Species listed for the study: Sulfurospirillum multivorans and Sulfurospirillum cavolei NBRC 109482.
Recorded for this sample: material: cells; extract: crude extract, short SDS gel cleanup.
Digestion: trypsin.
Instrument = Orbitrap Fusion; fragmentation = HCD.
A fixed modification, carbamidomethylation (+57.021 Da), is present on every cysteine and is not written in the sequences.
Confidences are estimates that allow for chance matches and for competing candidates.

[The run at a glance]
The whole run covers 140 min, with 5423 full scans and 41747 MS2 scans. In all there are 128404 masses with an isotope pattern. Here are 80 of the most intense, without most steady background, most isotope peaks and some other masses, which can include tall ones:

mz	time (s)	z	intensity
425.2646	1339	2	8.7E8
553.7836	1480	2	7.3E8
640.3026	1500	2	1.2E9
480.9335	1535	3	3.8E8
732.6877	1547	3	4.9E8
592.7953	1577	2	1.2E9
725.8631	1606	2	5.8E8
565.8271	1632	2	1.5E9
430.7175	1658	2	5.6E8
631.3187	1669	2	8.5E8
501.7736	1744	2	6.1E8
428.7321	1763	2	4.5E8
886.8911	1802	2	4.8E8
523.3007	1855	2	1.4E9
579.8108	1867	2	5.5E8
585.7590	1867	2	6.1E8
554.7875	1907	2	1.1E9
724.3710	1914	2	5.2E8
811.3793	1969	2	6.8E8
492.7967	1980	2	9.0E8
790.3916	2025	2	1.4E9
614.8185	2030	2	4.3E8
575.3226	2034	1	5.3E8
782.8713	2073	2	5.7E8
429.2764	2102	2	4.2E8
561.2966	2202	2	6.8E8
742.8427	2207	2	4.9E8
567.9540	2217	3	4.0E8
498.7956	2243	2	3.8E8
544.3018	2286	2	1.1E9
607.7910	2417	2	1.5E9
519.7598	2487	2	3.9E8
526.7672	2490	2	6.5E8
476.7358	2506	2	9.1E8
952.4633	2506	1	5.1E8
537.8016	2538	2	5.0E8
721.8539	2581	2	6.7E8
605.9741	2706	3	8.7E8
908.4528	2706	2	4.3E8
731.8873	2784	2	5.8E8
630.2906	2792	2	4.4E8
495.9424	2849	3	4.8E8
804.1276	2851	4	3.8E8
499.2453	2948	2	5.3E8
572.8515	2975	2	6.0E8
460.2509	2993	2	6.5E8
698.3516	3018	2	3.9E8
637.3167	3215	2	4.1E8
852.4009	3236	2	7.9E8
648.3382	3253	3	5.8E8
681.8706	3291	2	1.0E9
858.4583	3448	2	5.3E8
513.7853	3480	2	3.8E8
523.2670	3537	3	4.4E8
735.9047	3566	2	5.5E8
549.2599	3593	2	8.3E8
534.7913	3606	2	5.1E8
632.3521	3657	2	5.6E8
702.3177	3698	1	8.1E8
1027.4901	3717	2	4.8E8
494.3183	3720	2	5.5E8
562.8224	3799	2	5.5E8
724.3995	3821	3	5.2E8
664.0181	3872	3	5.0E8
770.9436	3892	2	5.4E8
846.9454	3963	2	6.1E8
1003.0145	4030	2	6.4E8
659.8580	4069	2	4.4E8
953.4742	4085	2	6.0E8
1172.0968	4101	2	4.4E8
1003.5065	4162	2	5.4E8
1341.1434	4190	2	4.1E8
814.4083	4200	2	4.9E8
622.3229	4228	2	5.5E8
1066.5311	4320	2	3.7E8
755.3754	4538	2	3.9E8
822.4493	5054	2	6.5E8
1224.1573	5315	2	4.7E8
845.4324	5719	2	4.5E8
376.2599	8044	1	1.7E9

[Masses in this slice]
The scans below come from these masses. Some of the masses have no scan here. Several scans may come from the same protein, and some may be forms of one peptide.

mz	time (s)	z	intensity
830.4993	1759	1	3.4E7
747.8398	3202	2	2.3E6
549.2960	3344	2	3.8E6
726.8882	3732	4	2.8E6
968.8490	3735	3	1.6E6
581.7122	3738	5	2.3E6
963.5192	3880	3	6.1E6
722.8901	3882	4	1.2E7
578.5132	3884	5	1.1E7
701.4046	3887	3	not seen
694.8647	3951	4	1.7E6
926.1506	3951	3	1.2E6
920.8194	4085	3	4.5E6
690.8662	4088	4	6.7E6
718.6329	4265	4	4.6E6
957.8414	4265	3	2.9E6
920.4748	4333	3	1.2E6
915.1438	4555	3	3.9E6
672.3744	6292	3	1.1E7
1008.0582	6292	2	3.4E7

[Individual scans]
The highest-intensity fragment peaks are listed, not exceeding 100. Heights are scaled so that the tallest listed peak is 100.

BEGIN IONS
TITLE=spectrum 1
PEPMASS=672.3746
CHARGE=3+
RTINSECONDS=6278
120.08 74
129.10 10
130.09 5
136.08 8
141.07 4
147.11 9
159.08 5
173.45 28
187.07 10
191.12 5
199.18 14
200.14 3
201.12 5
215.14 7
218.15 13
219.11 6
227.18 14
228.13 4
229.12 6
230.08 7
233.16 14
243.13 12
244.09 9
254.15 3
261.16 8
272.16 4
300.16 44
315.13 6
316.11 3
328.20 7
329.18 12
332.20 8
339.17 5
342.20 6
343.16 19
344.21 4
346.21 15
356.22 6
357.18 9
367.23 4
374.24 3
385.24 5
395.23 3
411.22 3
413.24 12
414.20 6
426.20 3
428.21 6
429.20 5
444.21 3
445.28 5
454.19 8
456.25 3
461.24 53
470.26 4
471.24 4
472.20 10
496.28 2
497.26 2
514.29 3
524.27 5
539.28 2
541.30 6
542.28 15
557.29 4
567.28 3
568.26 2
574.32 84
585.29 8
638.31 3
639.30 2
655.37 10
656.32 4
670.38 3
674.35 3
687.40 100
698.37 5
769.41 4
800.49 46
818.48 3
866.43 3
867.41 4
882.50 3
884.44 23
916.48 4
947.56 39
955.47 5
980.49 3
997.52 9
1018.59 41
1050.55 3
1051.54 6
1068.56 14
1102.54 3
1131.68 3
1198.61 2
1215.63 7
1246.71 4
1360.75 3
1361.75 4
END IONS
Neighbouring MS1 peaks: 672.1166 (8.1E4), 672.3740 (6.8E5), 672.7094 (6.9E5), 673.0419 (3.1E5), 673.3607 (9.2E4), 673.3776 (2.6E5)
Best hit: ADLLELNDIAFLLLDQAK
Est. probability: 0.99
Not ruled out: none close
From: Chaperone protein HtpG (htpG, A0AA86AMI3)
Fragment matches: 120.08 -> F immonium | 129.10 -> y1-H2O | 130.09 -> y1-NH3 | 147.11 -> y1 | 159.08 -> a2 | 187.07 -> b2 | 191.12 -> internal-AF-CO | 199.18 -> internal-LL-CO | 200.14 -> y2-H2O | 201.12 -> y2-NH3 | 215.14 -> internal-LE-CO | 218.15 -> y2 | 219.11 -> internal-AF | 227.18 -> internal-LL | 228.13 -> internal-LN | 229.12 -> internal-DL | 230.08 -> internal-ND | 233.16 -> internal-FL-CO | 243.13 -> internal-LE | 244.09 -> internal-DQ | 261.16 -> internal-FL | 272.16 -> a3 | 300.16 -> b3 | 315.13 -> internal-DQA | 328.20 -> y3-H2O | 329.18 -> y3-NH3 | 332.20 -> internal-IAF | 339.17 -> internal-ELN-H2O | 342.20 -> internal-DLL | 343.16 -> internal-LND | 344.21 -> y6^2 | 346.21 -> y3 | 356.22 -> internal-LLE | 357.18 -> internal-ELN | 374.24 -> internal-FLL | 385.24 -> a4 | 395.23 -> b4-H2O | 413.24 -> b4 | 414.20 -> internal-NDIA | 428.21 -> internal-LDQA | 444.21 -> y4-NH3 | 445.28 -> internal-IAFL | 456.25 -> internal-LNDI | 461.24 -> y4 | 470.26 -> internal-LELN | 471.24 -> internal-DLLE | 472.20 -> internal-ELND | 514.29 -> a5 | 524.27 -> b5-H2O | 542.28 -> b5 | 557.29 -> y5-NH3 | 574.32 -> y5 | 655.37 -> b6 | 670.38 -> y6-NH3 | 687.40 -> y6 | 769.41 -> b7 | 800.49 -> y7 | 866.43 -> b8-H2O | 867.41 -> b8-NH3 | 884.44 -> b8 | 947.56 -> y8 | 980.49 -> b9-NH3 | 997.52 -> b9 | 1018.59 -> y9 | 1050.55 -> b10-H2O | 1051.54 -> b10-NH3 | 1068.56 -> b10 | 1131.68 -> y10 | 1198.61 -> b11-NH3 | 1215.63 -> b11 | 1246.71 -> y11 | 1360.75 -> y12 | 1361.75 -> y12 iso1

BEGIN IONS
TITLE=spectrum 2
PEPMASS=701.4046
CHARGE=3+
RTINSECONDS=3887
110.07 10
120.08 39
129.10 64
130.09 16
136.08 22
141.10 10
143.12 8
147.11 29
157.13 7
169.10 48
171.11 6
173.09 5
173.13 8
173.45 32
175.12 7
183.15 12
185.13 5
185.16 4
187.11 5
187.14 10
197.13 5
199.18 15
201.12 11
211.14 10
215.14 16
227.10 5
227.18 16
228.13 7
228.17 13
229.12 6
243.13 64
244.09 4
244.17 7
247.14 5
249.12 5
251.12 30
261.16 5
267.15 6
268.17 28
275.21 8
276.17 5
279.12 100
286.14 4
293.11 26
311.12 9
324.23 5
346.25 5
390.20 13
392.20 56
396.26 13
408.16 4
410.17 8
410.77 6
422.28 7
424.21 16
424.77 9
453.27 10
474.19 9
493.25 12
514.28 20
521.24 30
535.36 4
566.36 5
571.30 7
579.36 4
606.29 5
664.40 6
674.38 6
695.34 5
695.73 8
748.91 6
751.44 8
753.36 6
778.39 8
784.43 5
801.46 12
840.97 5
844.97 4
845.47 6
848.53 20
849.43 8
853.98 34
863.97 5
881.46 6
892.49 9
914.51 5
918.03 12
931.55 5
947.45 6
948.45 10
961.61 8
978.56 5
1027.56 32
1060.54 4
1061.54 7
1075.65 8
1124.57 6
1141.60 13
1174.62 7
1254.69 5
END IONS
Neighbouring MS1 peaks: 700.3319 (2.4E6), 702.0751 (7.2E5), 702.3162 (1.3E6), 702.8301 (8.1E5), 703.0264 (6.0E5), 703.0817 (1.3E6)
Best hit: PAVKPILEINPEHEIFKK
Est. probability: 0.99
Not ruled out: none close
From: Chaperone protein HtpG (htpG, A0AA86AMI3)
Fragment matches: 110.07 -> H immonium | 120.08 -> F immonium | 129.10 -> y1-H2O | 130.09 -> y1-NH3 | 141.10 -> a2 | 147.11 -> y1 | 169.10 -> b2 | 268.17 -> b3 | 275.21 -> y2 | 324.23 -> internal-PIL | 390.20 -> internal-EIF | 396.26 -> b4 | 422.28 -> y3 | 424.77 -> b8^2 | 453.27 -> internal-PILE | 514.28 -> y8^2 | 535.36 -> y4 | 566.36 -> internal-PILEI | 571.30 -> y9^2 | 606.29 -> internal-PEHEI | 664.40 -> y5 | 695.73 -> parent-NH3^3 | 748.91 -> y12^2 | 753.36 -> internal-PEHEIF | 784.43 -> b14^2 | 801.46 -> y6 | 840.97 -> b15^2 | 844.97 -> y14-H2O^2 | 845.47 -> y14-NH3^2 | 848.53 -> b8 | 853.98 -> y14^2 | 914.51 -> b16^2 | 918.03 -> y15^2 | 961.61 -> b9 | 978.56 -> b17^2 | 1027.56 -> y8 | 1075.65 -> b10 | 1124.57 -> y9-NH3 | 1141.60 -> y9 | 1254.69 -> y10

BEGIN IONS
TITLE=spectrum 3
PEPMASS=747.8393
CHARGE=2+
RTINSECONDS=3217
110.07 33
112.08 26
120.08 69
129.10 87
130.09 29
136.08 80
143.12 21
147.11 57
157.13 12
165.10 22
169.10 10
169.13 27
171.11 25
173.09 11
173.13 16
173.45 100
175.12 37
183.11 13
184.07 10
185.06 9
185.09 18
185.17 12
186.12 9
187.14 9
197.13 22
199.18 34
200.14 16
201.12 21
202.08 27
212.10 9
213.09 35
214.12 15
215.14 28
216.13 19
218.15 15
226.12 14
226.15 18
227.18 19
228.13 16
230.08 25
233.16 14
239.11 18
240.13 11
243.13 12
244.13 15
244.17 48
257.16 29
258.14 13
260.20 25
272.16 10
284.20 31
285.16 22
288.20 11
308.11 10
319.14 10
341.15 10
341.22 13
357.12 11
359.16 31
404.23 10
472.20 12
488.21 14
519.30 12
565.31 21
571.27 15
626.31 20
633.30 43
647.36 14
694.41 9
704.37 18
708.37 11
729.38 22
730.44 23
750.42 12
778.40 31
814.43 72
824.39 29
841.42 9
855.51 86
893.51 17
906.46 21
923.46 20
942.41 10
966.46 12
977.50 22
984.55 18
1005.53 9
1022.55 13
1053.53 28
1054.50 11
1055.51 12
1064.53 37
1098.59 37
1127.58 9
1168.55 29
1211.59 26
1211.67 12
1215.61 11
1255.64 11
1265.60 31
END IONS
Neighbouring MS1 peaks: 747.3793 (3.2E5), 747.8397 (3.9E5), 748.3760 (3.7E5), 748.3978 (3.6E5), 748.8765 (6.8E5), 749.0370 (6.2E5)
Best hit: NDPDFQMQQMLK
Est. probability: 0.99
Not ruled out: none close
From: Chaperone protein HtpG (htpG, A0AA86AMI3)
Fragment matches: 120.08 -> F immonium | 129.10 -> y1-H2O | 130.09 -> y1-NH3 | 147.11 -> y1 | 202.08 -> a2 | 230.08 -> b2 | 260.20 -> y2 | 519.30 -> y4 | 633.30 -> y10^2 | 647.36 -> y5 | 778.40 -> y6 | 906.46 -> y7 | 1053.53 -> y8 | 1168.55 -> y9 | 1265.60 -> y10
Apparently also in the isolation window: GGGLFSYPATSDVPK [z=2] - 244.17 -> y2 | 285.16 -> b4 | 814.43 -> y8 | 977.50 -> y9 | 1064.53 -> y10 | 1211.59 -> y11

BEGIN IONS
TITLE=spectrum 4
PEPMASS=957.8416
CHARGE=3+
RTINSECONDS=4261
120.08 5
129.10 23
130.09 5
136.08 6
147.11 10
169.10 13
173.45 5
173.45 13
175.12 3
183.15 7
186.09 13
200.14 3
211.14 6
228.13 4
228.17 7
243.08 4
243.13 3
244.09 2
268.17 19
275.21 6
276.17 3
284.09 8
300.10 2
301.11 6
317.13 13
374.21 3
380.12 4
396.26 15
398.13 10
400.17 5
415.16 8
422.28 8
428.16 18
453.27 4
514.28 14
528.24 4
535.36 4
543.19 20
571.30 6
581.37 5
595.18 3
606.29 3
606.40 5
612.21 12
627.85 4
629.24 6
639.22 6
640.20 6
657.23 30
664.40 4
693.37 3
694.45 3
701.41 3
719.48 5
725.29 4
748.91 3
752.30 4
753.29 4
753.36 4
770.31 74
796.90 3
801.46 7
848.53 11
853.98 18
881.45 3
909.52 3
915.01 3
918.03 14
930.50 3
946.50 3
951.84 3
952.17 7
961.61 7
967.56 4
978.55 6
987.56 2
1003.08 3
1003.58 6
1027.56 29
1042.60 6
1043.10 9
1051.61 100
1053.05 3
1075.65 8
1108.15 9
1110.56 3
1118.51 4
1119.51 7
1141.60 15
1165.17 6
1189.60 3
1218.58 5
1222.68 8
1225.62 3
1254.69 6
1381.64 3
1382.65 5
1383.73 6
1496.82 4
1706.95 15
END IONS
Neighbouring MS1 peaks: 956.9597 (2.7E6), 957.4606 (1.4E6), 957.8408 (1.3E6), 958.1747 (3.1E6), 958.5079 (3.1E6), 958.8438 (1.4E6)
Relative to scan 2, this peptide measures about 769.31 Da heavier. Shared peaks include scan 2's y8, y8^2, y9, y9^2, y10, y12^2, y14^2 and y15^2. Moved by the same mass, divided by the ion's charge: scan 2's b15^2 to 1225.62 (b22^2 here).
Best hit: (pyro)-QMGQDNLPAVKPILEINPEHEIFKK
Est. probability: 0.99
Not ruled out: none close
From: Chaperone protein HtpG (htpG, A0AA86AMI3)
Fragment matches: 120.08 -> F immonium | 129.10 -> y1-H2O | 130.09 -> y1-NH3 | 147.11 -> y1 | 169.10 -> internal-PA | 183.15 -> internal-LP-CO | 186.09 -> internal-GQ | 200.14 -> internal-NL-CO | 211.14 -> internal-LP | 228.13 -> internal-NL | 228.17 -> internal-VK | 243.08 -> b2 | 243.13 -> internal-LE | 244.09 -> internal-QD | 268.17 -> internal-PAV | 275.21 -> y2 | 276.17 -> internal-FK | 300.10 -> b3 | 301.11 -> internal-GQD | 317.13 -> internal-MGQ | 396.26 -> internal-PAVK | 400.17 -> a4 | 415.16 -> internal-GQDN | 422.28 -> y3 | 428.16 -> b4 | 453.27 -> internal-PILE | 514.28 -> y8^2 | 535.36 -> y4 | 543.19 -> b5 | 571.30 -> y9^2 | 606.29 -> internal-PEHEI | 606.40 -> internal-PAVKPI | 627.85 -> y10^2 | 629.24 -> a6 | 639.22 -> b6-H2O | 640.20 -> b6-NH3 | 657.23 -> b6 | 664.40 -> y5 | 748.91 -> y12^2 | 752.30 -> b7-H2O | 753.29 -> b7-NH3 | 753.36 -> internal-PEHEIF | 770.31 -> b7 | 801.46 -> y6 | 853.98 -> y14^2 | 909.52 -> y15-NH3^2 | 918.03 -> y15^2 | 930.50 -> y7 | 951.84 -> parent-H2O^3 | 952.17 -> parent-NH3^3 | 967.56 -> y16^2 | 1003.08 -> y17^2 | 1003.58 -> y17^2 iso1 | 1027.56 -> y8 | 1042.60 -> y18-H2O^2 | 1043.10 -> y18-NH3^2 | 1051.61 -> y18^2 | 1108.15 -> y19^2 | 1141.60 -> y9 | 1165.17 -> y20^2 | 1222.68 -> y21^2 | 1225.62 -> b22^2 | 1254.69 -> y10 | 1383.73 -> y11 | 1496.82 -> y12 | 1706.95 -> y14

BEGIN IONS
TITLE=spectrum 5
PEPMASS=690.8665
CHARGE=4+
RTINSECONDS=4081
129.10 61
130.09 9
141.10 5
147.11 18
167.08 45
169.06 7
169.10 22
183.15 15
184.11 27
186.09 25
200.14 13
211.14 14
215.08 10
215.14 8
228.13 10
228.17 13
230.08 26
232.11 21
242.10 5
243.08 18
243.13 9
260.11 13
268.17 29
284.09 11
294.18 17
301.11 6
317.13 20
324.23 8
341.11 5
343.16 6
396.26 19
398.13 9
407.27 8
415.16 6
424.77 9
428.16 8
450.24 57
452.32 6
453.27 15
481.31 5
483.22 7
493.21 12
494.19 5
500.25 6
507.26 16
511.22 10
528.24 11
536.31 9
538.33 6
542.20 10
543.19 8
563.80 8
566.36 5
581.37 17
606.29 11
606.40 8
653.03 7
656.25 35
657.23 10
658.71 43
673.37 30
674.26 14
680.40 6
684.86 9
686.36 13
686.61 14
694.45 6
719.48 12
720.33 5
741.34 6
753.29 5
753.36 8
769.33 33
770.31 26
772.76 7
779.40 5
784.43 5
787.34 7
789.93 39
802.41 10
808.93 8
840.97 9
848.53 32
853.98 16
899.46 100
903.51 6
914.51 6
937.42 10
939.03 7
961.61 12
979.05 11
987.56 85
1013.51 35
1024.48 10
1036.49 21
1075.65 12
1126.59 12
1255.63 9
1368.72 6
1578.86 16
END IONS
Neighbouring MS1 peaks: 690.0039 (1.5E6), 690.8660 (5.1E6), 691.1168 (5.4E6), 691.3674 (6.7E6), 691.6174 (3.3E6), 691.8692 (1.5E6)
Best hit: QMGQDNLPAVKPILEINPEHEIFK
Est. probability: 0.99
Not ruled out: none close
From: Chaperone protein HtpG (htpG, A0AA86AMI3)
Fragment matches: 129.10 -> y1-H2O | 130.09 -> y1-NH3 | 141.10 -> internal-PA-CO | 147.11 -> y1 | 169.10 -> internal-PA | 183.15 -> internal-LP-CO | 186.09 -> internal-GQ | 200.14 -> internal-NL-CO | 211.14 -> internal-LP | 215.14 -> internal-LE-CO | 228.13 -> internal-NL | 228.17 -> internal-VK | 230.08 -> internal-DN | 232.11 -> a2 | 242.10 -> b2-H2O | 243.08 -> b2-NH3 | 243.13 -> internal-LE | 260.11 -> b2 | 268.17 -> internal-PAV | 294.18 -> y2 | 301.11 -> internal-GQD | 317.13 -> b3 | 324.23 -> internal-PIL | 343.16 -> internal-DNL | 396.26 -> internal-PAVK | 407.27 -> y3 | 415.16 -> internal-GQDN | 428.16 -> b4-NH3 | 450.24 -> y7^2 | 452.32 -> internal-KPIL | 453.27 -> internal-PILE | 493.21 -> internal-PEHE | 507.26 -> y8^2 | 536.31 -> y4 | 542.20 -> b5-H2O | 543.19 -> b5-NH3 | 563.80 -> y9^2 | 566.36 -> internal-PILEI | 606.29 -> internal-PEHEI | 606.40 -> internal-PAVKPI | 656.25 -> b6-H2O | 657.23 -> b6-NH3 | 658.71 -> y17^3 | 673.37 -> y5 | 674.26 -> b6 | 680.40 -> internal-PILEIN | 684.86 -> y11^2 | 686.36 -> parent-H2O^4 | 686.61 -> parent-NH3^4 | 753.36 -> internal-PEHEIF | 769.33 -> b7-H2O | 770.31 -> b7-NH3 | 772.76 -> y20^3 | 787.34 -> b7 | 789.93 -> y13^2 | 802.41 -> y6 | 808.93 -> b15-H2O^2 | 853.98 -> y14^2 | 899.46 -> y7 | 903.51 -> y15^2 | 937.42 -> b9-H2O | 939.03 -> y16^2 | 979.05 -> y17-NH3^2 | 987.56 -> y17^2 | 1013.51 -> y8 | 1036.49 -> b10-H2O | 1126.59 -> y9 | 1255.63 -> y10 | 1368.72 -> y11 | 1578.86 -> y13

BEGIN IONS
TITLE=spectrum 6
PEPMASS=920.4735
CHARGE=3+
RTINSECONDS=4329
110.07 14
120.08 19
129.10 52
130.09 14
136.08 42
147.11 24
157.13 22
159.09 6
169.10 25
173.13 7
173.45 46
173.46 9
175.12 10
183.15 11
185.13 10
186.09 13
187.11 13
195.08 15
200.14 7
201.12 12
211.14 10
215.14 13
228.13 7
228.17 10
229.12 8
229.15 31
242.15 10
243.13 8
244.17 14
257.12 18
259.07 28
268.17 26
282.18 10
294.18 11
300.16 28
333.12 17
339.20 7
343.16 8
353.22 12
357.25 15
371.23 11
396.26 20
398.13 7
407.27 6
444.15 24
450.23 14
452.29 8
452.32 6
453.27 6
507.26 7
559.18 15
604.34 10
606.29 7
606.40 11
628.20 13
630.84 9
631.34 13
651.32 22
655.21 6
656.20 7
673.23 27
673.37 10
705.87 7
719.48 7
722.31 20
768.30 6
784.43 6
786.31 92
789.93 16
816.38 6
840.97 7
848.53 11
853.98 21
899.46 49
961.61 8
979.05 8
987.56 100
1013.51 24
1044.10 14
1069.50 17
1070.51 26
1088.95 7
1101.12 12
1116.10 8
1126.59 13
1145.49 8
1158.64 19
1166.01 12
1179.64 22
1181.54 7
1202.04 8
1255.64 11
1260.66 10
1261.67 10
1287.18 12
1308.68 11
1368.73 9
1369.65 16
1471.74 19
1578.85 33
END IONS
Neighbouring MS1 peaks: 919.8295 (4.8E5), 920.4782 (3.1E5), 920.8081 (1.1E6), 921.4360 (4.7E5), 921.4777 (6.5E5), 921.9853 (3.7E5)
Compared with scan 5, this peptide measures about 1.04 Da lighter. The peaks in common include scan 5's y8^2, y9, y10, y11, y13, y13^2, y14^2 and y17^2. Shifted by that mass: that scan's b2 to 259.07, b6 to 673.23, b7 to 786.31.
Best hit: (pyro)-QM(ox)GQDNLPAVKPILEINPEHEIFK
Est. probability: 0.99
Not ruled out: none close
From: Chaperone protein HtpG (htpG, A0AA86AMI3)
Fragment matches: 110.07 -> H immonium | 120.08 -> F immonium | 129.10 -> y1-H2O | 130.09 -> y1-NH3 | 147.11 -> y1 | 169.10 -> internal-PA | 183.15 -> internal-LP-CO | 186.09 -> internal-GQ | 195.08 -> b2-CH4SO | 200.14 -> internal-NL-CO | 211.14 -> internal-LP | 215.14 -> internal-LE-CO | 228.13 -> internal-NL | 228.17 -> internal-VK | 243.13 -> internal-LE | 259.07 -> b2 | 268.17 -> internal-PAV | 282.18 -> internal-LPA | 294.18 -> y2 | 333.12 -> internal-M(ox)GQ | 343.16 -> internal-DNL | 396.26 -> internal-PAVK | 407.27 -> y3 | 444.15 -> b4 | 450.23 -> y7^2 | 452.32 -> internal-KPIL | 453.27 -> internal-PILE | 507.26 -> y8^2 | 559.18 -> b5 | 606.29 -> internal-PEHEI | 606.40 -> internal-PAVKPI | 655.21 -> b6-H2O | 656.20 -> b6-NH3 | 673.23 -> b6 | 673.37 -> y5 | 722.31 -> b7-CH4SO | 768.30 -> b7-H2O | 786.31 -> b7 | 789.93 -> y13^2 | 853.98 -> y14^2 | 899.46 -> y7 | 979.05 -> y17-NH3^2 | 987.56 -> y17^2 | 1013.51 -> y8 | 1044.10 -> y18^2 | 1101.12 -> y19^2 | 1126.59 -> y9 | 1158.64 -> y20^2 | 1255.64 -> y10 | 1368.73 -> y11 | 1578.85 -> y13

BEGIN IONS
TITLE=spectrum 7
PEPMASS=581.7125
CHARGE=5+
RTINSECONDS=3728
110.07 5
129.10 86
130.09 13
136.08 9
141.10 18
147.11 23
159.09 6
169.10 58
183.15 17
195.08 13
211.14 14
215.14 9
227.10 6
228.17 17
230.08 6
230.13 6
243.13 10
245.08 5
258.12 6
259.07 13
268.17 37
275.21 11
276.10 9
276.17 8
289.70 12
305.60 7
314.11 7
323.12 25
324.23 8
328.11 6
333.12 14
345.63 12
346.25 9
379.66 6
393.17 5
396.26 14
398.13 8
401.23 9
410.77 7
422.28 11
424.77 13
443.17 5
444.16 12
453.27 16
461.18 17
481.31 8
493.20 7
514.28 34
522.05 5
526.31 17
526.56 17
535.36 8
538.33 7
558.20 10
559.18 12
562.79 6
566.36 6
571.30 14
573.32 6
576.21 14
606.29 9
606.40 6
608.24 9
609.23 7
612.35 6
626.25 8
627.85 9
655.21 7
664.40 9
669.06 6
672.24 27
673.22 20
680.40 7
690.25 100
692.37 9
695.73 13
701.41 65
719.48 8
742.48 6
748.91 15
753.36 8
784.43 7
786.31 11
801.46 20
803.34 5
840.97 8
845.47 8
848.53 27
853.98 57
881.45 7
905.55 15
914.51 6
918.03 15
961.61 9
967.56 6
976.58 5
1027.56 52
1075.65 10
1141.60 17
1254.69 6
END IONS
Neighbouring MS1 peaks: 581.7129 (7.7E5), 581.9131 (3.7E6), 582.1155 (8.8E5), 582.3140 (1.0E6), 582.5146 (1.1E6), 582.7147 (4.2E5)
Compared with scan 4, the neutral mass is about 33.02 Da heavier. The peaks in common include scan 4's y9, y9^2, y10, y10^2, y12^2, y14^2, y15^2 and y16^2. Moved by the same mass: that scan's b2 to 276.10, b3 to 333.12, b4 to 461.18, b5 to 576.21, b6 to 690.25.
Best hit: QM(ox)GQDNLPAVKPILEINPEHEIFKK
Est. probability: 0.99
Not ruled out: none close
From: Chaperone protein HtpG (htpG, A0AA86AMI3)
Fragment matches: 110.07 -> H immonium | 129.10 -> y1-H2O | 130.09 -> y1-NH3 | 141.10 -> internal-PA-CO | 147.11 -> y1 | 169.10 -> internal-PA | 183.15 -> internal-LP-CO | 211.14 -> internal-LP | 215.14 -> internal-LE-CO | 227.10 -> internal-PE | 228.17 -> internal-VK | 230.08 -> internal-DN | 243.13 -> internal-LE | 259.07 -> b2-NH3 | 268.17 -> internal-PAV | 275.21 -> y2 | 276.10 -> b2 | 276.17 -> internal-FK | 324.23 -> internal-PIL | 333.12 -> b3 | 396.26 -> internal-PAVK | 401.23 -> y6^2 | 422.28 -> y3 | 443.17 -> b4-H2O | 444.16 -> b4-NH3 | 453.27 -> internal-PILE | 461.18 -> b4 | 493.20 -> internal-PEHE | 514.28 -> y8^2 | 535.36 -> y4 | 558.20 -> b5-H2O | 559.18 -> b5-NH3 | 562.79 -> y9-NH3^2 | 566.36 -> internal-PILEI | 571.30 -> y9^2 | 576.21 -> b5 | 606.29 -> internal-PEHEI | 606.40 -> internal-PAVKPI | 612.35 -> y15^3 | 626.25 -> b6-CH4SO | 627.85 -> y10^2 | 664.40 -> y5 | 669.06 -> y17^3 | 672.24 -> b6-H2O | 673.22 -> b6-NH3 | 680.40 -> internal-PILEIN | 690.25 -> b6 | 692.37 -> y11^2 | 701.41 -> y18^3 | 748.91 -> y12^2 | 753.36 -> internal-PEHEIF | 784.43 -> y6-NH3 | 786.31 -> b7-NH3 | 801.46 -> y6 | 803.34 -> b7 | 845.47 -> y14-NH3^2 | 853.98 -> y14^2 | 918.03 -> y15^2 | 967.56 -> y16^2 | 1027.56 -> y8 | 1141.60 -> y9 | 1254.69 -> y10

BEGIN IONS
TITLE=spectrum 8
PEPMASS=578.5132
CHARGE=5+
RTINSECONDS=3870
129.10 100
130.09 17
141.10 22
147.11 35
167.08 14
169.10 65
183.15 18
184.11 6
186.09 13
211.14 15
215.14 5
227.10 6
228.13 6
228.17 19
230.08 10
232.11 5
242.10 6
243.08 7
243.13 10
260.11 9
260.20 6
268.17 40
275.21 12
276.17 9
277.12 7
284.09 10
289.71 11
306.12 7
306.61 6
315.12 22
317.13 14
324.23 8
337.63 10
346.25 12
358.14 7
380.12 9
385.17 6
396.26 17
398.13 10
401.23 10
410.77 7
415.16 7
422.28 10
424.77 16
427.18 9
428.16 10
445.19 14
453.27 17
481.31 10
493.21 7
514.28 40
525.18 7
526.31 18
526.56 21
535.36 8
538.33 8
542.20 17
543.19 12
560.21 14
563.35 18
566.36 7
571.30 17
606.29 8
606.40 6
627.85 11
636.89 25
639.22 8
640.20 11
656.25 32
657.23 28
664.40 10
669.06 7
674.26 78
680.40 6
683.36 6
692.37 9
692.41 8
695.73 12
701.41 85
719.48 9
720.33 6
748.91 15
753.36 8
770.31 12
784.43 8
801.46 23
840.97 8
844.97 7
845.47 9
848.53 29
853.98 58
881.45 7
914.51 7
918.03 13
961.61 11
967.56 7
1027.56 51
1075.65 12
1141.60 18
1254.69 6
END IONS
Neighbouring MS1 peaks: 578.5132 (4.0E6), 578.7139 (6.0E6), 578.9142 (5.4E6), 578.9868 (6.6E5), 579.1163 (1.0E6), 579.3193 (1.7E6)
Compared with scan 7, the neutral mass is about 16.00 Da lighter. The peaks in common include that scan's y10^2, y11^2, y12^2, y14^2, y15^2, y16^2, y17^3 and y18^3. Shifted by that mass: that scan's b2 to 260.11, b3 to 317.13, b4 to 445.19, b5 to 560.21, b6 to 674.26.
Best hit: QMGQDNLPAVKPILEINPEHEIFKK
Est. probability: 0.99
Not ruled out: none close
From: Chaperone protein HtpG (htpG, A0AA86AMI3)
Fragment matches: 129.10 -> y1-H2O | 130.09 -> y1-NH3 | 141.10 -> internal-PA-CO | 147.11 -> y1 | 169.10 -> internal-PA | 183.15 -> internal-LP-CO | 186.09 -> internal-GQ | 211.14 -> internal-LP | 215.14 -> internal-LE-CO | 227.10 -> internal-PE | 228.13 -> internal-NL | 228.17 -> internal-VK | 230.08 -> internal-DN | 232.11 -> a2 | 242.10 -> b2-H2O | 243.08 -> b2-NH3 | 243.13 -> internal-LE | 260.11 -> b2 | 268.17 -> internal-PAV | 275.21 -> y2 | 276.17 -> internal-FK | 317.13 -> b3 | 324.23 -> internal-PIL | 358.14 -> internal-QDN | 396.26 -> internal-PAVK | 401.23 -> y6^2 | 415.16 -> internal-GQDN | 422.28 -> y3 | 427.18 -> b4-H2O | 428.16 -> b4-NH3 | 445.19 -> b4 | 453.27 -> internal-PILE | 493.21 -> internal-PEHE | 514.28 -> y8^2 | 535.36 -> y4 | 542.20 -> b5-H2O | 543.19 -> b5-NH3 | 560.21 -> b5 | 566.36 -> internal-PILEI | 571.30 -> y9^2 | 606.29 -> internal-PEHEI | 606.40 -> internal-PAVKPI | 627.85 -> y10^2 | 656.25 -> b6-H2O | 657.23 -> b6-NH3 | 664.40 -> y5 | 669.06 -> y17^3 | 674.26 -> b6 | 680.40 -> internal-PILEIN | 683.36 -> y11-H2O^2 | 692.37 -> y11^2 | 701.41 -> y18^3 | 748.91 -> y12^2 | 753.36 -> internal-PEHEIF | 770.31 -> b7-NH3 | 784.43 -> y6-NH3 | 801.46 -> y6 | 844.97 -> y14-H2O^2 | 845.47 -> y14-NH3^2 | 853.98 -> y14^2 | 918.03 -> y15^2 | 967.56 -> y16^2 | 1027.56 -> y8 | 1141.60 -> y9 | 1254.69 -> y10

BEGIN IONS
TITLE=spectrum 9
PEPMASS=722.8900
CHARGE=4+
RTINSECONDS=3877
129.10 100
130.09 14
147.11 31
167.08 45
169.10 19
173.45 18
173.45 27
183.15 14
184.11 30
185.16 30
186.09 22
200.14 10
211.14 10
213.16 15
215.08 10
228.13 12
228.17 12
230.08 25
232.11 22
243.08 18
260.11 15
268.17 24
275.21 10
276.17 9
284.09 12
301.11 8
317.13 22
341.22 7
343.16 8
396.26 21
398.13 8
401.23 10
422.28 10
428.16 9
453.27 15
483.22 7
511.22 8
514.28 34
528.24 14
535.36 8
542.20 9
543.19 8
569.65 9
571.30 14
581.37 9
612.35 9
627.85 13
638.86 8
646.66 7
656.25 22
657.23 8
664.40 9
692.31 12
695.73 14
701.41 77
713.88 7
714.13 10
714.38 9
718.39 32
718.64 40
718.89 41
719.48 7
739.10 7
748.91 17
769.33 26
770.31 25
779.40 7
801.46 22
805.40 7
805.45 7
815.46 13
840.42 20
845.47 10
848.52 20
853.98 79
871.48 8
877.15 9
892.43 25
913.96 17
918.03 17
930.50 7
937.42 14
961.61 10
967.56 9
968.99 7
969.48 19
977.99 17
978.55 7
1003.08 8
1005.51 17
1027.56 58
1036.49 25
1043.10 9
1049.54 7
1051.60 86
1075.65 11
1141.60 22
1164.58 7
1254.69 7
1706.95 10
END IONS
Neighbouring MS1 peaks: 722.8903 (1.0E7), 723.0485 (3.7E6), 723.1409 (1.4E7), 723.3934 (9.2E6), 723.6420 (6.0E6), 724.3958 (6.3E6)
The same neutral mass as scan 8, at another charge and at about the same time. Shared peaks include scan 8's y9^2, y10, y10^2, y12^2, y14^2, y15^2, y16^2 and y18^3.
Best hit: QMGQDNLPAVKPILEINPEHEIFKK
Est. probability: 0.99
Not ruled out: none close
From: Chaperone protein HtpG (htpG, A0AA86AMI3)
Fragment matches: 129.10 -> y1-H2O | 130.09 -> y1-NH3 | 147.11 -> y1 | 169.10 -> internal-PA | 183.15 -> internal-LP-CO | 186.09 -> internal-GQ | 200.14 -> internal-NL-CO | 211.14 -> internal-LP | 228.13 -> internal-NL | 228.17 -> internal-VK | 230.08 -> internal-DN | 232.11 -> a2 | 243.08 -> b2-NH3 | 260.11 -> b2 | 268.17 -> internal-PAV | 275.21 -> y2 | 276.17 -> internal-FK | 301.11 -> internal-GQD | 317.13 -> b3 | 343.16 -> internal-DNL | 396.26 -> internal-PAVK | 401.23 -> y6^2 | 422.28 -> y3 | 428.16 -> b4-NH3 | 453.27 -> internal-PILE | 514.28 -> y8^2 | 535.36 -> y4 | 542.20 -> b5-H2O | 543.19 -> b5-NH3 | 569.65 -> y14^3 | 571.30 -> y9^2 | 612.35 -> y15^3 | 627.85 -> y10^2 | 656.25 -> b6-H2O | 657.23 -> b6-NH3 | 664.40 -> y5 | 701.41 -> y18^3 | 718.39 -> parent-H2O^4 | 718.64 -> parent-NH3^4 | 718.89 -> parent-NH3^4 iso1 | 739.10 -> y19^3 | 748.91 -> y12^2 | 769.33 -> b7-H2O | 770.31 -> b7-NH3 | 801.46 -> y6 | 805.45 -> y13^2 | 815.46 -> y21^3 | 845.47 -> y14-NH3^2 | 853.98 -> y14^2 | 877.15 -> y23^3 | 918.03 -> y15^2 | 930.50 -> y7 | 937.42 -> b9-H2O | 967.56 -> y16^2 | 1003.08 -> y17^2 | 1027.56 -> y8 | 1036.49 -> b10-H2O | 1043.10 -> y18-NH3^2 | 1051.60 -> y18^2 | 1141.60 -> y9 | 1164.58 -> b11-H2O | 1254.69 -> y10 | 1706.95 -> y14
Apparently also in the isolation window: LVQAEVSHANILSIDTEEAK [z=3] - 213.16 -> b2 | 341.22 -> b3 | 692.31 -> y6 | 805.40 -> y7 | 892.43 -> y8 | 1005.51 -> y9 | 1049.54 -> b10

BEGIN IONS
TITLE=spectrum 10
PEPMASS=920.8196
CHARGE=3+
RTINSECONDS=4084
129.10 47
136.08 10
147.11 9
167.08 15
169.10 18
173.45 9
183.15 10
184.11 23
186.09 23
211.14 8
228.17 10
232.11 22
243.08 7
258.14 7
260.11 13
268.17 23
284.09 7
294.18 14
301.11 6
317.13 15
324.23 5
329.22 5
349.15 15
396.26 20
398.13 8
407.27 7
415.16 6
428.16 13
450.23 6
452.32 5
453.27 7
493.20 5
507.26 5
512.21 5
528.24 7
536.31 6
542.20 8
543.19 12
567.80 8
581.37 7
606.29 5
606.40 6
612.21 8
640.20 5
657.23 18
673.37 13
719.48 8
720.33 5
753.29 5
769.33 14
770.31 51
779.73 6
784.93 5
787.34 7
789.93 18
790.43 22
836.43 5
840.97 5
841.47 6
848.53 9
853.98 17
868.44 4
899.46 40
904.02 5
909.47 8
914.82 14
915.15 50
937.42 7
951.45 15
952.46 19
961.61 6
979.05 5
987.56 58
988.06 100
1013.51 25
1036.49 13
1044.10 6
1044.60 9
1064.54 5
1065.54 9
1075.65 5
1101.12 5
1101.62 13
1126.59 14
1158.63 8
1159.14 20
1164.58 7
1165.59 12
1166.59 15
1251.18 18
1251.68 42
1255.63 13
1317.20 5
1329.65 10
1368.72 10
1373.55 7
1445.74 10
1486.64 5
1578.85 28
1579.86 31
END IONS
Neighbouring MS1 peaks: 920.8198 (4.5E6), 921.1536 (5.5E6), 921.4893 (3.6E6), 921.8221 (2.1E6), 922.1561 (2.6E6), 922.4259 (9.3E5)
Same neutral mass as scan 5, at another charge and at about the same time. Shared peaks include that scan's y8^2, y9, y10, y11, y13, y13^2, y14^2 and y17^2.
Best hit: QMGQDNLPAVKPILEINPEHEIFK
Est. probability: 0.99
Not ruled out: none close
From: Chaperone protein HtpG (htpG, A0AA86AMI3)
Fragment matches: 129.10 -> y1-H2O | 147.11 -> y1 | 169.10 -> internal-PA | 183.15 -> internal-LP-CO | 186.09 -> internal-GQ | 211.14 -> internal-LP | 228.17 -> internal-VK | 232.11 -> a2 | 243.08 -> b2-NH3 | 260.11 -> b2 | 268.17 -> internal-PAV | 294.18 -> y2 | 301.11 -> internal-GQD | 317.13 -> b3 | 324.23 -> internal-PIL | 396.26 -> internal-PAVK | 407.27 -> y3 | 415.16 -> internal-GQDN | 428.16 -> b4-NH3 | 450.23 -> y7^2 | 452.32 -> internal-KPIL | 453.27 -> internal-PILE | 493.20 -> internal-PEHE | 507.26 -> y8^2 | 536.31 -> y4 | 542.20 -> b5-H2O | 543.19 -> b5-NH3 | 606.29 -> internal-PEHEI | 606.40 -> internal-PAVKPI | 657.23 -> b6-NH3 | 673.37 -> y5 | 769.33 -> b7-H2O | 770.31 -> b7-NH3 | 787.34 -> b7 | 789.93 -> y13^2 | 790.43 -> y13^2 iso1 | 853.98 -> y14^2 | 899.46 -> y7 | 914.82 -> parent-H2O^3 | 915.15 -> parent-NH3^3 | 937.42 -> b9-H2O | 979.05 -> y17-NH3^2 | 987.56 -> y17^2 | 988.06 -> y17^2 iso1 | 1013.51 -> y8 | 1036.49 -> b10-H2O | 1044.10 -> y18^2 | 1044.60 -> y18^2 iso1 | 1101.12 -> y19^2 | 1126.59 -> y9 | 1158.63 -> y20^2 | 1159.14 -> y20^2 iso1 | 1164.58 -> b11-H2O | 1251.18 -> y22^2 | 1251.68 -> y22^2 iso1 | 1255.63 -> y10 | 1368.72 -> y11 | 1578.85 -> y13 | 1579.86 -> y13 iso1

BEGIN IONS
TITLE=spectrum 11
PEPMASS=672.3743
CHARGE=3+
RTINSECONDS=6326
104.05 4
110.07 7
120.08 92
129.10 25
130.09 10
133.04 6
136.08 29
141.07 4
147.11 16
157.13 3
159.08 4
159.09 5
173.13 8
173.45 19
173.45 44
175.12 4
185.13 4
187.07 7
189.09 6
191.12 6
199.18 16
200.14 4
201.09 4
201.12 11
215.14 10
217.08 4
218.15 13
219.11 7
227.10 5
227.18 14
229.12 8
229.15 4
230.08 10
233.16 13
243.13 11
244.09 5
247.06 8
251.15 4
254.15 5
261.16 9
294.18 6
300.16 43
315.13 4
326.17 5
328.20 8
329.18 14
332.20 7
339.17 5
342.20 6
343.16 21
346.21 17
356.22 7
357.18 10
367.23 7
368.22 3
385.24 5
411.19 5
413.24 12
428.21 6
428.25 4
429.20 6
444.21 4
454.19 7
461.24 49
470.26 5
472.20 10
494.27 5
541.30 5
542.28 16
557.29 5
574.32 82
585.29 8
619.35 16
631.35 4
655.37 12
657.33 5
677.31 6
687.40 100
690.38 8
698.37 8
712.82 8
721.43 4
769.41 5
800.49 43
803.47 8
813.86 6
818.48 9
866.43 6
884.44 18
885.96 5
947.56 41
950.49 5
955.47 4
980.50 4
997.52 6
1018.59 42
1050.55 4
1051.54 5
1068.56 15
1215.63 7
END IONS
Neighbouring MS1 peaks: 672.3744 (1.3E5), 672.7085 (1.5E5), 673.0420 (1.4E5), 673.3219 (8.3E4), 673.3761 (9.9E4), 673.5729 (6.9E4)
Same precursor as scan 1. The peaks in common include that scan's y2, y3, y4, y5, y6, y7, y8 and y9.
Best hit: ADLLELNDIAFLLLDQAK
Est. probability: 0.99
Not ruled out: none close
From: Chaperone protein HtpG (htpG, A0AA86AMI3)
Fragment matches: 120.08 -> F immonium | 129.10 -> y1-H2O | 130.09 -> y1-NH3 | 147.11 -> y1 | 157.13 -> internal-IA-CO | 159.08 -> a2 | 185.13 -> internal-IA | 187.07 -> b2 | 191.12 -> internal-AF-CO | 199.18 -> internal-LL-CO | 200.14 -> y2-H2O | 201.12 -> y2-NH3 | 215.14 -> internal-LE-CO | 218.15 -> y2 | 219.11 -> internal-AF | 227.18 -> internal-LL | 229.12 -> internal-DL | 230.08 -> internal-ND | 233.16 -> internal-FL-CO | 243.13 -> internal-LE | 244.09 -> internal-DQ | 261.16 -> internal-FL | 300.16 -> b3 | 315.13 -> internal-DQA | 328.20 -> y3-H2O | 329.18 -> y3-NH3 | 332.20 -> internal-IAF | 339.17 -> internal-ELN-H2O | 342.20 -> internal-DLL | 343.16 -> internal-LND | 346.21 -> y3 | 356.22 -> internal-LLE | 357.18 -> internal-ELN | 385.24 -> a4 | 413.24 -> b4 | 428.21 -> internal-LDQA | 444.21 -> y4-NH3 | 461.24 -> y4 | 470.26 -> internal-LELN | 472.20 -> internal-ELND | 542.28 -> b5 | 557.29 -> y5-NH3 | 574.32 -> y5 | 655.37 -> b6 | 687.40 -> y6 | 769.41 -> b7 | 800.49 -> y7 | 866.43 -> b8-H2O | 884.44 -> b8 | 947.56 -> y8 | 980.50 -> b9-NH3 | 997.52 -> b9 | 1018.59 -> y9 | 1050.55 -> b10-H2O | 1068.56 -> b10 | 1215.63 -> b11

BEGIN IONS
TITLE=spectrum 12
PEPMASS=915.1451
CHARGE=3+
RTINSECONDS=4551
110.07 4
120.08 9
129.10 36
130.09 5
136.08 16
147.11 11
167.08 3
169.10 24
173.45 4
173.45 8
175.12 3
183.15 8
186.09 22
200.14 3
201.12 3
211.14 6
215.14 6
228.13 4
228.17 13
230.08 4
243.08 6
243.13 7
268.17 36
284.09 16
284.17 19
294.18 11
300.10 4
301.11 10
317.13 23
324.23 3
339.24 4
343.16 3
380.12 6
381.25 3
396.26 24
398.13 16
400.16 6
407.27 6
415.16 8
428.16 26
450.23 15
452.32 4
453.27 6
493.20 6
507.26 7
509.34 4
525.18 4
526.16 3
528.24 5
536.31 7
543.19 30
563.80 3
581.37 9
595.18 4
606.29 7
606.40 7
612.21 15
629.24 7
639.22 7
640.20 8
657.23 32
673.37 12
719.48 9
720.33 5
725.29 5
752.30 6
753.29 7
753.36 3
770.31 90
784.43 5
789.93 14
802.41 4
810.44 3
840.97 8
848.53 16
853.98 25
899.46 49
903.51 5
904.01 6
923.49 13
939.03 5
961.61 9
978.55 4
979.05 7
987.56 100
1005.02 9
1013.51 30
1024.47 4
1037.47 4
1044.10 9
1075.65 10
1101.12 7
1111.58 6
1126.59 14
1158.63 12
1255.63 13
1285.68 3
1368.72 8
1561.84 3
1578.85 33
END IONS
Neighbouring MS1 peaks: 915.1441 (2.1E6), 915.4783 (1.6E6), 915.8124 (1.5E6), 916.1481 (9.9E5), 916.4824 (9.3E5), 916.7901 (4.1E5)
Against scan 6, this peptide measures about 15.99 Da lighter. Recurring here: that scan's y11, y13, y13^2, y14^2, y17^2, y18^2, y19^2 and y20^2. Shifted by that mass: that scan's b4 to 428.16, b5 to 543.19, b6 to 657.23, b7 to 770.31.
Best hit: (pyro)-QMGQDNLPAVKPILEINPEHEIFK
Est. probability: 0.99
Not ruled out: none close
From: Chaperone protein HtpG (htpG, A0AA86AMI3)
Fragment matches: 110.07 -> H immonium | 120.08 -> F immonium | 129.10 -> y1-H2O | 130.09 -> y1-NH3 | 147.11 -> y1 | 169.10 -> internal-PA | 183.15 -> internal-LP-CO | 186.09 -> internal-GQ | 200.14 -> internal-NL-CO | 211.14 -> internal-LP | 215.14 -> internal-LE-CO | 228.13 -> internal-NL | 228.17 -> internal-VK | 230.08 -> internal-DN | 243.08 -> b2 | 243.13 -> internal-LE | 268.17 -> internal-PAV | 294.18 -> y2 | 300.10 -> b3 | 301.11 -> internal-GQD | 317.13 -> internal-MGQ | 324.23 -> internal-PIL | 339.24 -> internal-KPI | 343.16 -> internal-DNL | 381.25 -> internal-LPAV | 396.26 -> internal-PAVK | 400.16 -> a4 | 407.27 -> y3 | 415.16 -> internal-GQDN | 428.16 -> b4 | 450.23 -> y7^2 | 452.32 -> internal-KPIL | 453.27 -> internal-PILE | 493.20 -> internal-PEHE | 507.26 -> y8^2 | 525.18 -> b5-H2O | 526.16 -> b5-NH3 | 536.31 -> y4 | 543.19 -> b5 | 563.80 -> y9^2 | 606.29 -> internal-PEHEI | 606.40 -> internal-PAVKPI | 629.24 -> a6 | 639.22 -> b6-H2O | 640.20 -> b6-NH3 | 657.23 -> b6 | 673.37 -> y5 | 752.30 -> b7-H2O | 753.29 -> b7-NH3 | 753.36 -> internal-PEHEIF | 770.31 -> b7 | 789.93 -> y13^2 | 802.41 -> y6 | 853.98 -> y14^2 | 899.46 -> y7 | 903.51 -> y15^2 | 904.01 -> y15^2 iso1 | 939.03 -> y16^2 | 978.55 -> y17-H2O^2 | 979.05 -> y17-NH3^2 | 987.56 -> y17^2 | 1013.51 -> y8 | 1037.47 -> b10 | 1044.10 -> y18^2 | 1101.12 -> y19^2 | 1126.59 -> y9 | 1158.63 -> y20^2 | 1255.63 -> y10 | 1368.72 -> y11 | 1561.84 -> y13-NH3 | 1578.85 -> y13

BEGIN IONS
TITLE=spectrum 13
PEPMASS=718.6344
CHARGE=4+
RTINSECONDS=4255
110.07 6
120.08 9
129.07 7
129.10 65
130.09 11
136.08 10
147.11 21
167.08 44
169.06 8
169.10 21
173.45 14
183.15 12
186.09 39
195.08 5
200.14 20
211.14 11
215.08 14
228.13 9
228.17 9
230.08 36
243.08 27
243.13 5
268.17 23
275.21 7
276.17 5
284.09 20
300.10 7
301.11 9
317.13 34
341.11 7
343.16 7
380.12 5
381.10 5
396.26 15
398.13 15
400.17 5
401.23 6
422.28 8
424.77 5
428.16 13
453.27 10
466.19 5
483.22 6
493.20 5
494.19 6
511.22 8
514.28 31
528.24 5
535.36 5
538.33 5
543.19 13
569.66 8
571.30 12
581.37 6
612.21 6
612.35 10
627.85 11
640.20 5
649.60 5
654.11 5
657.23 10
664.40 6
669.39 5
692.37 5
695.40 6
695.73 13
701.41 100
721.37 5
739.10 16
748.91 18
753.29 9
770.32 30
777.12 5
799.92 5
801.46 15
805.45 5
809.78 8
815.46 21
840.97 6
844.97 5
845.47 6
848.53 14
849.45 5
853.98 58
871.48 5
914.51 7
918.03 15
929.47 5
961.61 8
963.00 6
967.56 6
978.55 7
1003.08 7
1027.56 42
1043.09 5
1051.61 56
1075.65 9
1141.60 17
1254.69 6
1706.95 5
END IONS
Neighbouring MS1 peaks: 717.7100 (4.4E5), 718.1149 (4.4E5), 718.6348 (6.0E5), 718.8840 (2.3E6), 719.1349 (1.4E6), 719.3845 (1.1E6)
The same neutral mass as scan 4, in a different charge state and at about the same time. Shared peaks include scan 4's y10^2, y12^2, y14, y14^2, y15^2, y16^2, y17^2 and y18^2.
Best hit: (pyro)-QMGQDNLPAVKPILEINPEHEIFKK
Est. probability: 0.99
Not ruled out: none close
From: Chaperone protein HtpG (htpG, A0AA86AMI3)
Fragment matches: 110.07 -> H immonium | 120.08 -> F immonium | 129.10 -> y1-H2O | 130.09 -> y1-NH3 | 147.11 -> y1 | 169.10 -> internal-PA | 183.15 -> internal-LP-CO | 186.09 -> internal-GQ | 200.14 -> internal-NL-CO | 211.14 -> internal-LP | 215.08 -> a2 | 228.13 -> internal-NL | 228.17 -> internal-VK | 230.08 -> internal-DN | 243.08 -> b2 | 243.13 -> internal-LE | 268.17 -> internal-PAV | 275.21 -> y2 | 276.17 -> internal-FK | 300.10 -> b3 | 301.11 -> internal-GQD | 317.13 -> internal-MGQ | 343.16 -> internal-DNL | 396.26 -> internal-PAVK | 400.17 -> a4 | 401.23 -> y6^2 | 422.28 -> y3 | 428.16 -> b4 | 453.27 -> internal-PILE | 493.20 -> internal-PEHE | 514.28 -> y8^2 | 535.36 -> y4 | 543.19 -> b5 | 569.66 -> y14^3 | 571.30 -> y9^2 | 612.35 -> y15^3 | 627.85 -> y10^2 | 640.20 -> b6-NH3 | 657.23 -> b6 | 664.40 -> y5 | 692.37 -> y11^2 | 701.41 -> y18^3 | 739.10 -> y19^3 | 748.91 -> y12^2 | 753.29 -> b7-NH3 | 770.32 -> b7 | 777.12 -> y20^3 | 801.46 -> y6 | 805.45 -> y13^2 | 815.46 -> y21^3 | 844.97 -> y14-H2O^2 | 845.47 -> y14-NH3^2 | 853.98 -> y14^2 | 918.03 -> y15^2 | 963.00 -> b18-NH3^2 | 967.56 -> y16^2 | 1003.08 -> y17^2 | 1027.56 -> y8 | 1043.09 -> y18-NH3^2 | 1051.61 -> y18^2 | 1141.60 -> y9 | 1254.69 -> y10 | 1706.95 -> y14

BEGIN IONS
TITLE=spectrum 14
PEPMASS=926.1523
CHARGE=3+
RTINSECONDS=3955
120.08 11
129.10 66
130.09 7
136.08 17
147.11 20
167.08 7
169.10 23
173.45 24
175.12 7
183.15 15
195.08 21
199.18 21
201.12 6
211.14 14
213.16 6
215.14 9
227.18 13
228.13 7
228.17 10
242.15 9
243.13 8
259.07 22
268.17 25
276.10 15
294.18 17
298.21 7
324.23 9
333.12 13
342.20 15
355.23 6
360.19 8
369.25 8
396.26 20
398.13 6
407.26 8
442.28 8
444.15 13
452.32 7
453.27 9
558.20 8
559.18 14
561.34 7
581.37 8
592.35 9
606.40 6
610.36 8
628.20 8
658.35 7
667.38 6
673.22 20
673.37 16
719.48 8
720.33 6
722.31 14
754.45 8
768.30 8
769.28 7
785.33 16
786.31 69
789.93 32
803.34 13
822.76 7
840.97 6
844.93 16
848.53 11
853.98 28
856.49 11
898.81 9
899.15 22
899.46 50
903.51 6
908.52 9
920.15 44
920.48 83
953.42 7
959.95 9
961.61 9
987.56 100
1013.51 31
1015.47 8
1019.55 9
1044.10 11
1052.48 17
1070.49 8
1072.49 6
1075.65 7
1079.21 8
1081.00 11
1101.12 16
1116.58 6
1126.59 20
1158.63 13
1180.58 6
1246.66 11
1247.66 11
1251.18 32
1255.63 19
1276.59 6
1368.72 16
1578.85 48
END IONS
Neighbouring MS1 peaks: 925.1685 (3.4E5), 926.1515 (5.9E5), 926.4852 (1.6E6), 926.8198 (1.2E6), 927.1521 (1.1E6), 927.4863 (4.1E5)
Relative to scan 10, the neutral mass is about 16.00 Da heavier. The peaks in common include that scan's y13, y13^2, y14^2, y17^2, y18^2, y19^2, y20^2 and y22^2. Moved by the same mass: scan 10's b2 to 276.10, b3 to 333.12, b7 to 803.34.
Best hit: QM(ox)GQDNLPAVKPILEINPEHEIFK
Est. probability: 0.99
Not ruled out: none close
From: Chaperone protein HtpG (htpG, A0AA86AMI3)
Fragment matches: 120.08 -> F immonium | 129.10 -> y1-H2O | 130.09 -> y1-NH3 | 147.11 -> y1 | 169.10 -> internal-PA | 183.15 -> internal-LP-CO | 199.18 -> internal-IL-CO | 211.14 -> internal-LP | 215.14 -> internal-LE-CO | 227.18 -> internal-IL | 228.13 -> internal-NL | 228.17 -> internal-VK | 243.13 -> internal-LE | 259.07 -> b2-NH3 | 268.17 -> internal-PAV | 276.10 -> b2 | 294.18 -> y2 | 324.23 -> internal-PIL | 333.12 -> b3 | 396.26 -> internal-PAVK | 407.26 -> y3 | 444.15 -> b4-NH3 | 452.32 -> internal-KPIL | 453.27 -> internal-PILE | 558.20 -> b5-H2O | 559.18 -> b5-NH3 | 606.40 -> internal-PAVKPI | 673.22 -> b6-NH3 | 673.37 -> y5 | 785.33 -> b7-H2O | 786.31 -> b7-NH3 | 789.93 -> y13^2 | 803.34 -> b7 | 853.98 -> y14^2 | 899.46 -> y7 | 903.51 -> y15^2 | 920.15 -> parent-H2O^3 | 920.48 -> parent-NH3^3 | 953.42 -> b9-H2O | 987.56 -> y17^2 | 1013.51 -> y8 | 1044.10 -> y18^2 | 1052.48 -> b10-H2O | 1070.49 -> b10 | 1101.12 -> y19^2 | 1126.59 -> y9 | 1158.63 -> y20^2 | 1180.58 -> b11-H2O | 1251.18 -> y22^2 | 1255.63 -> y10 | 1368.72 -> y11 | 1578.85 -> y13

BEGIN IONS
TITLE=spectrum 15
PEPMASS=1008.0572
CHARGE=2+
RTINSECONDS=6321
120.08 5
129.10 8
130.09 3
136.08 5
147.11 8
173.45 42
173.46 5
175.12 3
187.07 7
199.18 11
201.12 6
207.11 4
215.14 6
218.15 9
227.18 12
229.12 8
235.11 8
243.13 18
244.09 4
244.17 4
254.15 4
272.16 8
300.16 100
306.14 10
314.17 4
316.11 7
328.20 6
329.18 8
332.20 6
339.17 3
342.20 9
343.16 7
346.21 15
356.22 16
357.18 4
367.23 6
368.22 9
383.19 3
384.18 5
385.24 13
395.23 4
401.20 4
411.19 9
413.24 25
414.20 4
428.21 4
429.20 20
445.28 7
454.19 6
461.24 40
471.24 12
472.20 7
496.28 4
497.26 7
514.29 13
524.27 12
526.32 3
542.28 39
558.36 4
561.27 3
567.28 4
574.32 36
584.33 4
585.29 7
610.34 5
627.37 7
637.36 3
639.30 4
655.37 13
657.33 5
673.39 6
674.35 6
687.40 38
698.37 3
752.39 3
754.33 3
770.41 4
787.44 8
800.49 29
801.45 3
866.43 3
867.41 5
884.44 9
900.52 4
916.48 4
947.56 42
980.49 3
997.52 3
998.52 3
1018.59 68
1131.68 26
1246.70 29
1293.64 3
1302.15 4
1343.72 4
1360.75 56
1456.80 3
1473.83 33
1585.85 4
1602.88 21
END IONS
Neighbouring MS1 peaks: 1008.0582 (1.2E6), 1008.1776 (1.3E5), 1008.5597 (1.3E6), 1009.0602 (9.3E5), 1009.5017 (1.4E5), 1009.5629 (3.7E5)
The same neutral mass as scan 11, in a different charge state and at about the same time. Shared peaks include that scan's y2, y3, y4, y5, y6, y7, y8 and y9.
Best hit: ADLLELNDIAFLLLDQAK
Est. probability: 0.99
Not ruled out: none close
From: Chaperone protein HtpG (htpG, A0AA86AMI3)
Fragment matches: 120.08 -> F immonium | 129.10 -> y1-H2O | 130.09 -> y1-NH3 | 147.11 -> y1 | 187.07 -> b2 | 199.18 -> internal-LL-CO | 201.12 -> y2-NH3 | 215.14 -> internal-LE-CO | 218.15 -> y2 | 227.18 -> internal-LL | 229.12 -> internal-DL | 243.13 -> internal-LE | 244.09 -> internal-DQ | 272.16 -> a3 | 300.16 -> b3 | 328.20 -> y3-H2O | 329.18 -> y3-NH3 | 332.20 -> internal-IAF | 339.17 -> internal-ELN-H2O | 342.20 -> internal-DLL | 343.16 -> internal-LND | 346.21 -> y3 | 356.22 -> internal-LLE | 357.18 -> internal-ELN | 385.24 -> a4 | 395.23 -> b4-H2O | 413.24 -> b4 | 414.20 -> internal-NDIA | 428.21 -> internal-LDQA | 445.28 -> internal-IAFL | 461.24 -> y4 | 471.24 -> internal-DLLE | 472.20 -> internal-ELND | 514.29 -> a5 | 524.27 -> b5-H2O | 542.28 -> b5 | 574.32 -> y5 | 627.37 -> a6 | 637.36 -> b6-H2O | 655.37 -> b6 | 687.40 -> y6 | 752.39 -> b7-NH3 | 800.49 -> y7 | 866.43 -> b8-H2O | 867.41 -> b8-NH3 | 884.44 -> b8 | 947.56 -> y8 | 980.49 -> b9-NH3 | 997.52 -> b9 | 998.52 -> b9 iso1 | 1018.59 -> y9 | 1131.68 -> y10 | 1246.70 -> y11 | 1343.72 -> y12-NH3 | 1360.75 -> y12 | 1456.80 -> y13-NH3 | 1473.83 -> y13 | 1585.85 -> y14-NH3 | 1602.88 -> y14

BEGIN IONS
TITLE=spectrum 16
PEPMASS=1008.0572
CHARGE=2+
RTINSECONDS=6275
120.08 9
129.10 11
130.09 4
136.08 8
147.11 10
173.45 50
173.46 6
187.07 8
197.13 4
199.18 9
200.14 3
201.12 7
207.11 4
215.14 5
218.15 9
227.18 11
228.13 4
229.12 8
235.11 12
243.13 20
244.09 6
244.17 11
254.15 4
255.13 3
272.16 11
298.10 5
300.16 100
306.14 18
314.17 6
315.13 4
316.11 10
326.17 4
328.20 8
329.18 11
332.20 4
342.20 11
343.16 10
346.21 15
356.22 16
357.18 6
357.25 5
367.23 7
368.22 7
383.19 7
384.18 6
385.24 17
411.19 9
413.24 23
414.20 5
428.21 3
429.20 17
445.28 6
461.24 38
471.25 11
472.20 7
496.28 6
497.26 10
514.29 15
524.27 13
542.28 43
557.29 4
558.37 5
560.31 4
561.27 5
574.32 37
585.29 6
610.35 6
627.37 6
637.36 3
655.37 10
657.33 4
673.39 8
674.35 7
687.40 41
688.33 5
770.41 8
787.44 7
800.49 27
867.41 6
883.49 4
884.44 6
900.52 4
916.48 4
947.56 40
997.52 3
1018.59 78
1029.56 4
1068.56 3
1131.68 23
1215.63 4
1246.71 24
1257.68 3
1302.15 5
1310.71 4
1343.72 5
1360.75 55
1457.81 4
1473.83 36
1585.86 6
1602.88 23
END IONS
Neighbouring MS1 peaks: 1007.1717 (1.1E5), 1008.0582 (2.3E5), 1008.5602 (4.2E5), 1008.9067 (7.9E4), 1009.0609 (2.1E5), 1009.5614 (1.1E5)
Same precursor as scan 15. Shared peaks include scan 15's y7, y8, y9, y10, y11, y12, y13 and y14.
Best hit: ADLLELNDIAFLLLDQAK
Est. probability: 0.99
Not ruled out: none close
From: Chaperone protein HtpG (htpG, A0AA86AMI3)
Fragment matches: 120.08 -> F immonium | 129.10 -> y1-H2O | 130.09 -> y1-NH3 | 147.11 -> y1 | 187.07 -> b2 | 199.18 -> internal-LL-CO | 200.14 -> y2-H2O | 201.12 -> y2-NH3 | 215.14 -> internal-LE-CO | 218.15 -> y2 | 227.18 -> internal-LL | 228.13 -> internal-LN | 229.12 -> internal-DL | 243.13 -> internal-LE | 244.09 -> internal-DQ | 272.16 -> a3 | 300.16 -> b3 | 315.13 -> internal-DQA | 328.20 -> y3-H2O | 329.18 -> y3-NH3 | 332.20 -> internal-IAF | 342.20 -> internal-DLL | 343.16 -> internal-LND | 346.21 -> y3 | 356.22 -> internal-LLE | 357.18 -> internal-ELN | 385.24 -> a4 | 413.24 -> b4 | 414.20 -> internal-NDIA | 428.21 -> internal-LDQA | 445.28 -> internal-IAFL | 461.24 -> y4 | 471.25 -> internal-DLLE | 472.20 -> internal-ELND | 514.29 -> a5 | 524.27 -> b5-H2O | 542.28 -> b5 | 557.29 -> y5-NH3 | 574.32 -> y5 | 627.37 -> a6 | 637.36 -> b6-H2O | 655.37 -> b6 | 687.40 -> y6 | 800.49 -> y7 | 867.41 -> b8-NH3 | 884.44 -> b8 | 947.56 -> y8 | 997.52 -> b9 | 1018.59 -> y9 | 1068.56 -> b10 | 1131.68 -> y10 | 1215.63 -> b11 | 1246.71 -> y11 | 1310.71 -> b12-H2O | 1343.72 -> y12-NH3 | 1360.75 -> y12 | 1473.83 -> y13 | 1585.86 -> y14-NH3 | 1602.88 -> y14

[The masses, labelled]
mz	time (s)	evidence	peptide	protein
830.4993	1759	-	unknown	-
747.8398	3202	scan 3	NDPDFQMQQMLK	htpG
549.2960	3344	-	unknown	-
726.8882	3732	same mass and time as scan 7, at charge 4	QM(ox)GQDNLPAVKPILEINPEHEIFKK	htpG
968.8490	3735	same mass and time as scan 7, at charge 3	QM(ox)GQDNLPAVKPILEINPEHEIFKK	htpG
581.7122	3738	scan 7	QM(ox)GQDNLPAVKPILEINPEHEIFKK	htpG
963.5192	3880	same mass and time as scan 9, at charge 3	QMGQDNLPAVKPILEINPEHEIFKK	htpG
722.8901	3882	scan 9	QMGQDNLPAVKPILEINPEHEIFKK	htpG
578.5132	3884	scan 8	QMGQDNLPAVKPILEINPEHEIFKK	htpG
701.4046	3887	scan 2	PAVKPILEINPEHEIFKK	htpG
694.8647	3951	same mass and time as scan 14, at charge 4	QM(ox)GQDNLPAVKPILEINPEHEIFK	htpG
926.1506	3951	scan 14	QM(ox)GQDNLPAVKPILEINPEHEIFK	htpG
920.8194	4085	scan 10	QMGQDNLPAVKPILEINPEHEIFK	htpG
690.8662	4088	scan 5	QMGQDNLPAVKPILEINPEHEIFK	htpG
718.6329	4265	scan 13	(pyro)-QMGQDNLPAVKPILEINPEHEIFKK	htpG
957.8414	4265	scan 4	(pyro)-QMGQDNLPAVKPILEINPEHEIFKK	htpG
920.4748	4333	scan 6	(pyro)-QM(ox)GQDNLPAVKPILEINPEHEIFK	htpG
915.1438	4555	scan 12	(pyro)-QMGQDNLPAVKPILEINPEHEIFK	htpG
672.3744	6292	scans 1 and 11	ADLLELNDIAFLLLDQAK	htpG
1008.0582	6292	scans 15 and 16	ADLLELNDIAFLLLDQAK	htpG

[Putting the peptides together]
- Scans 1, 2, 3, 4, 5, 6, 7, 8, 9, 10, 11, 12, 13, 14, 15 and 16: 5 peptides of Chaperone protein HtpG (htpG, A0AA86AMI3). These scans cover residues 540-576 and 581-598 of its 623 residues.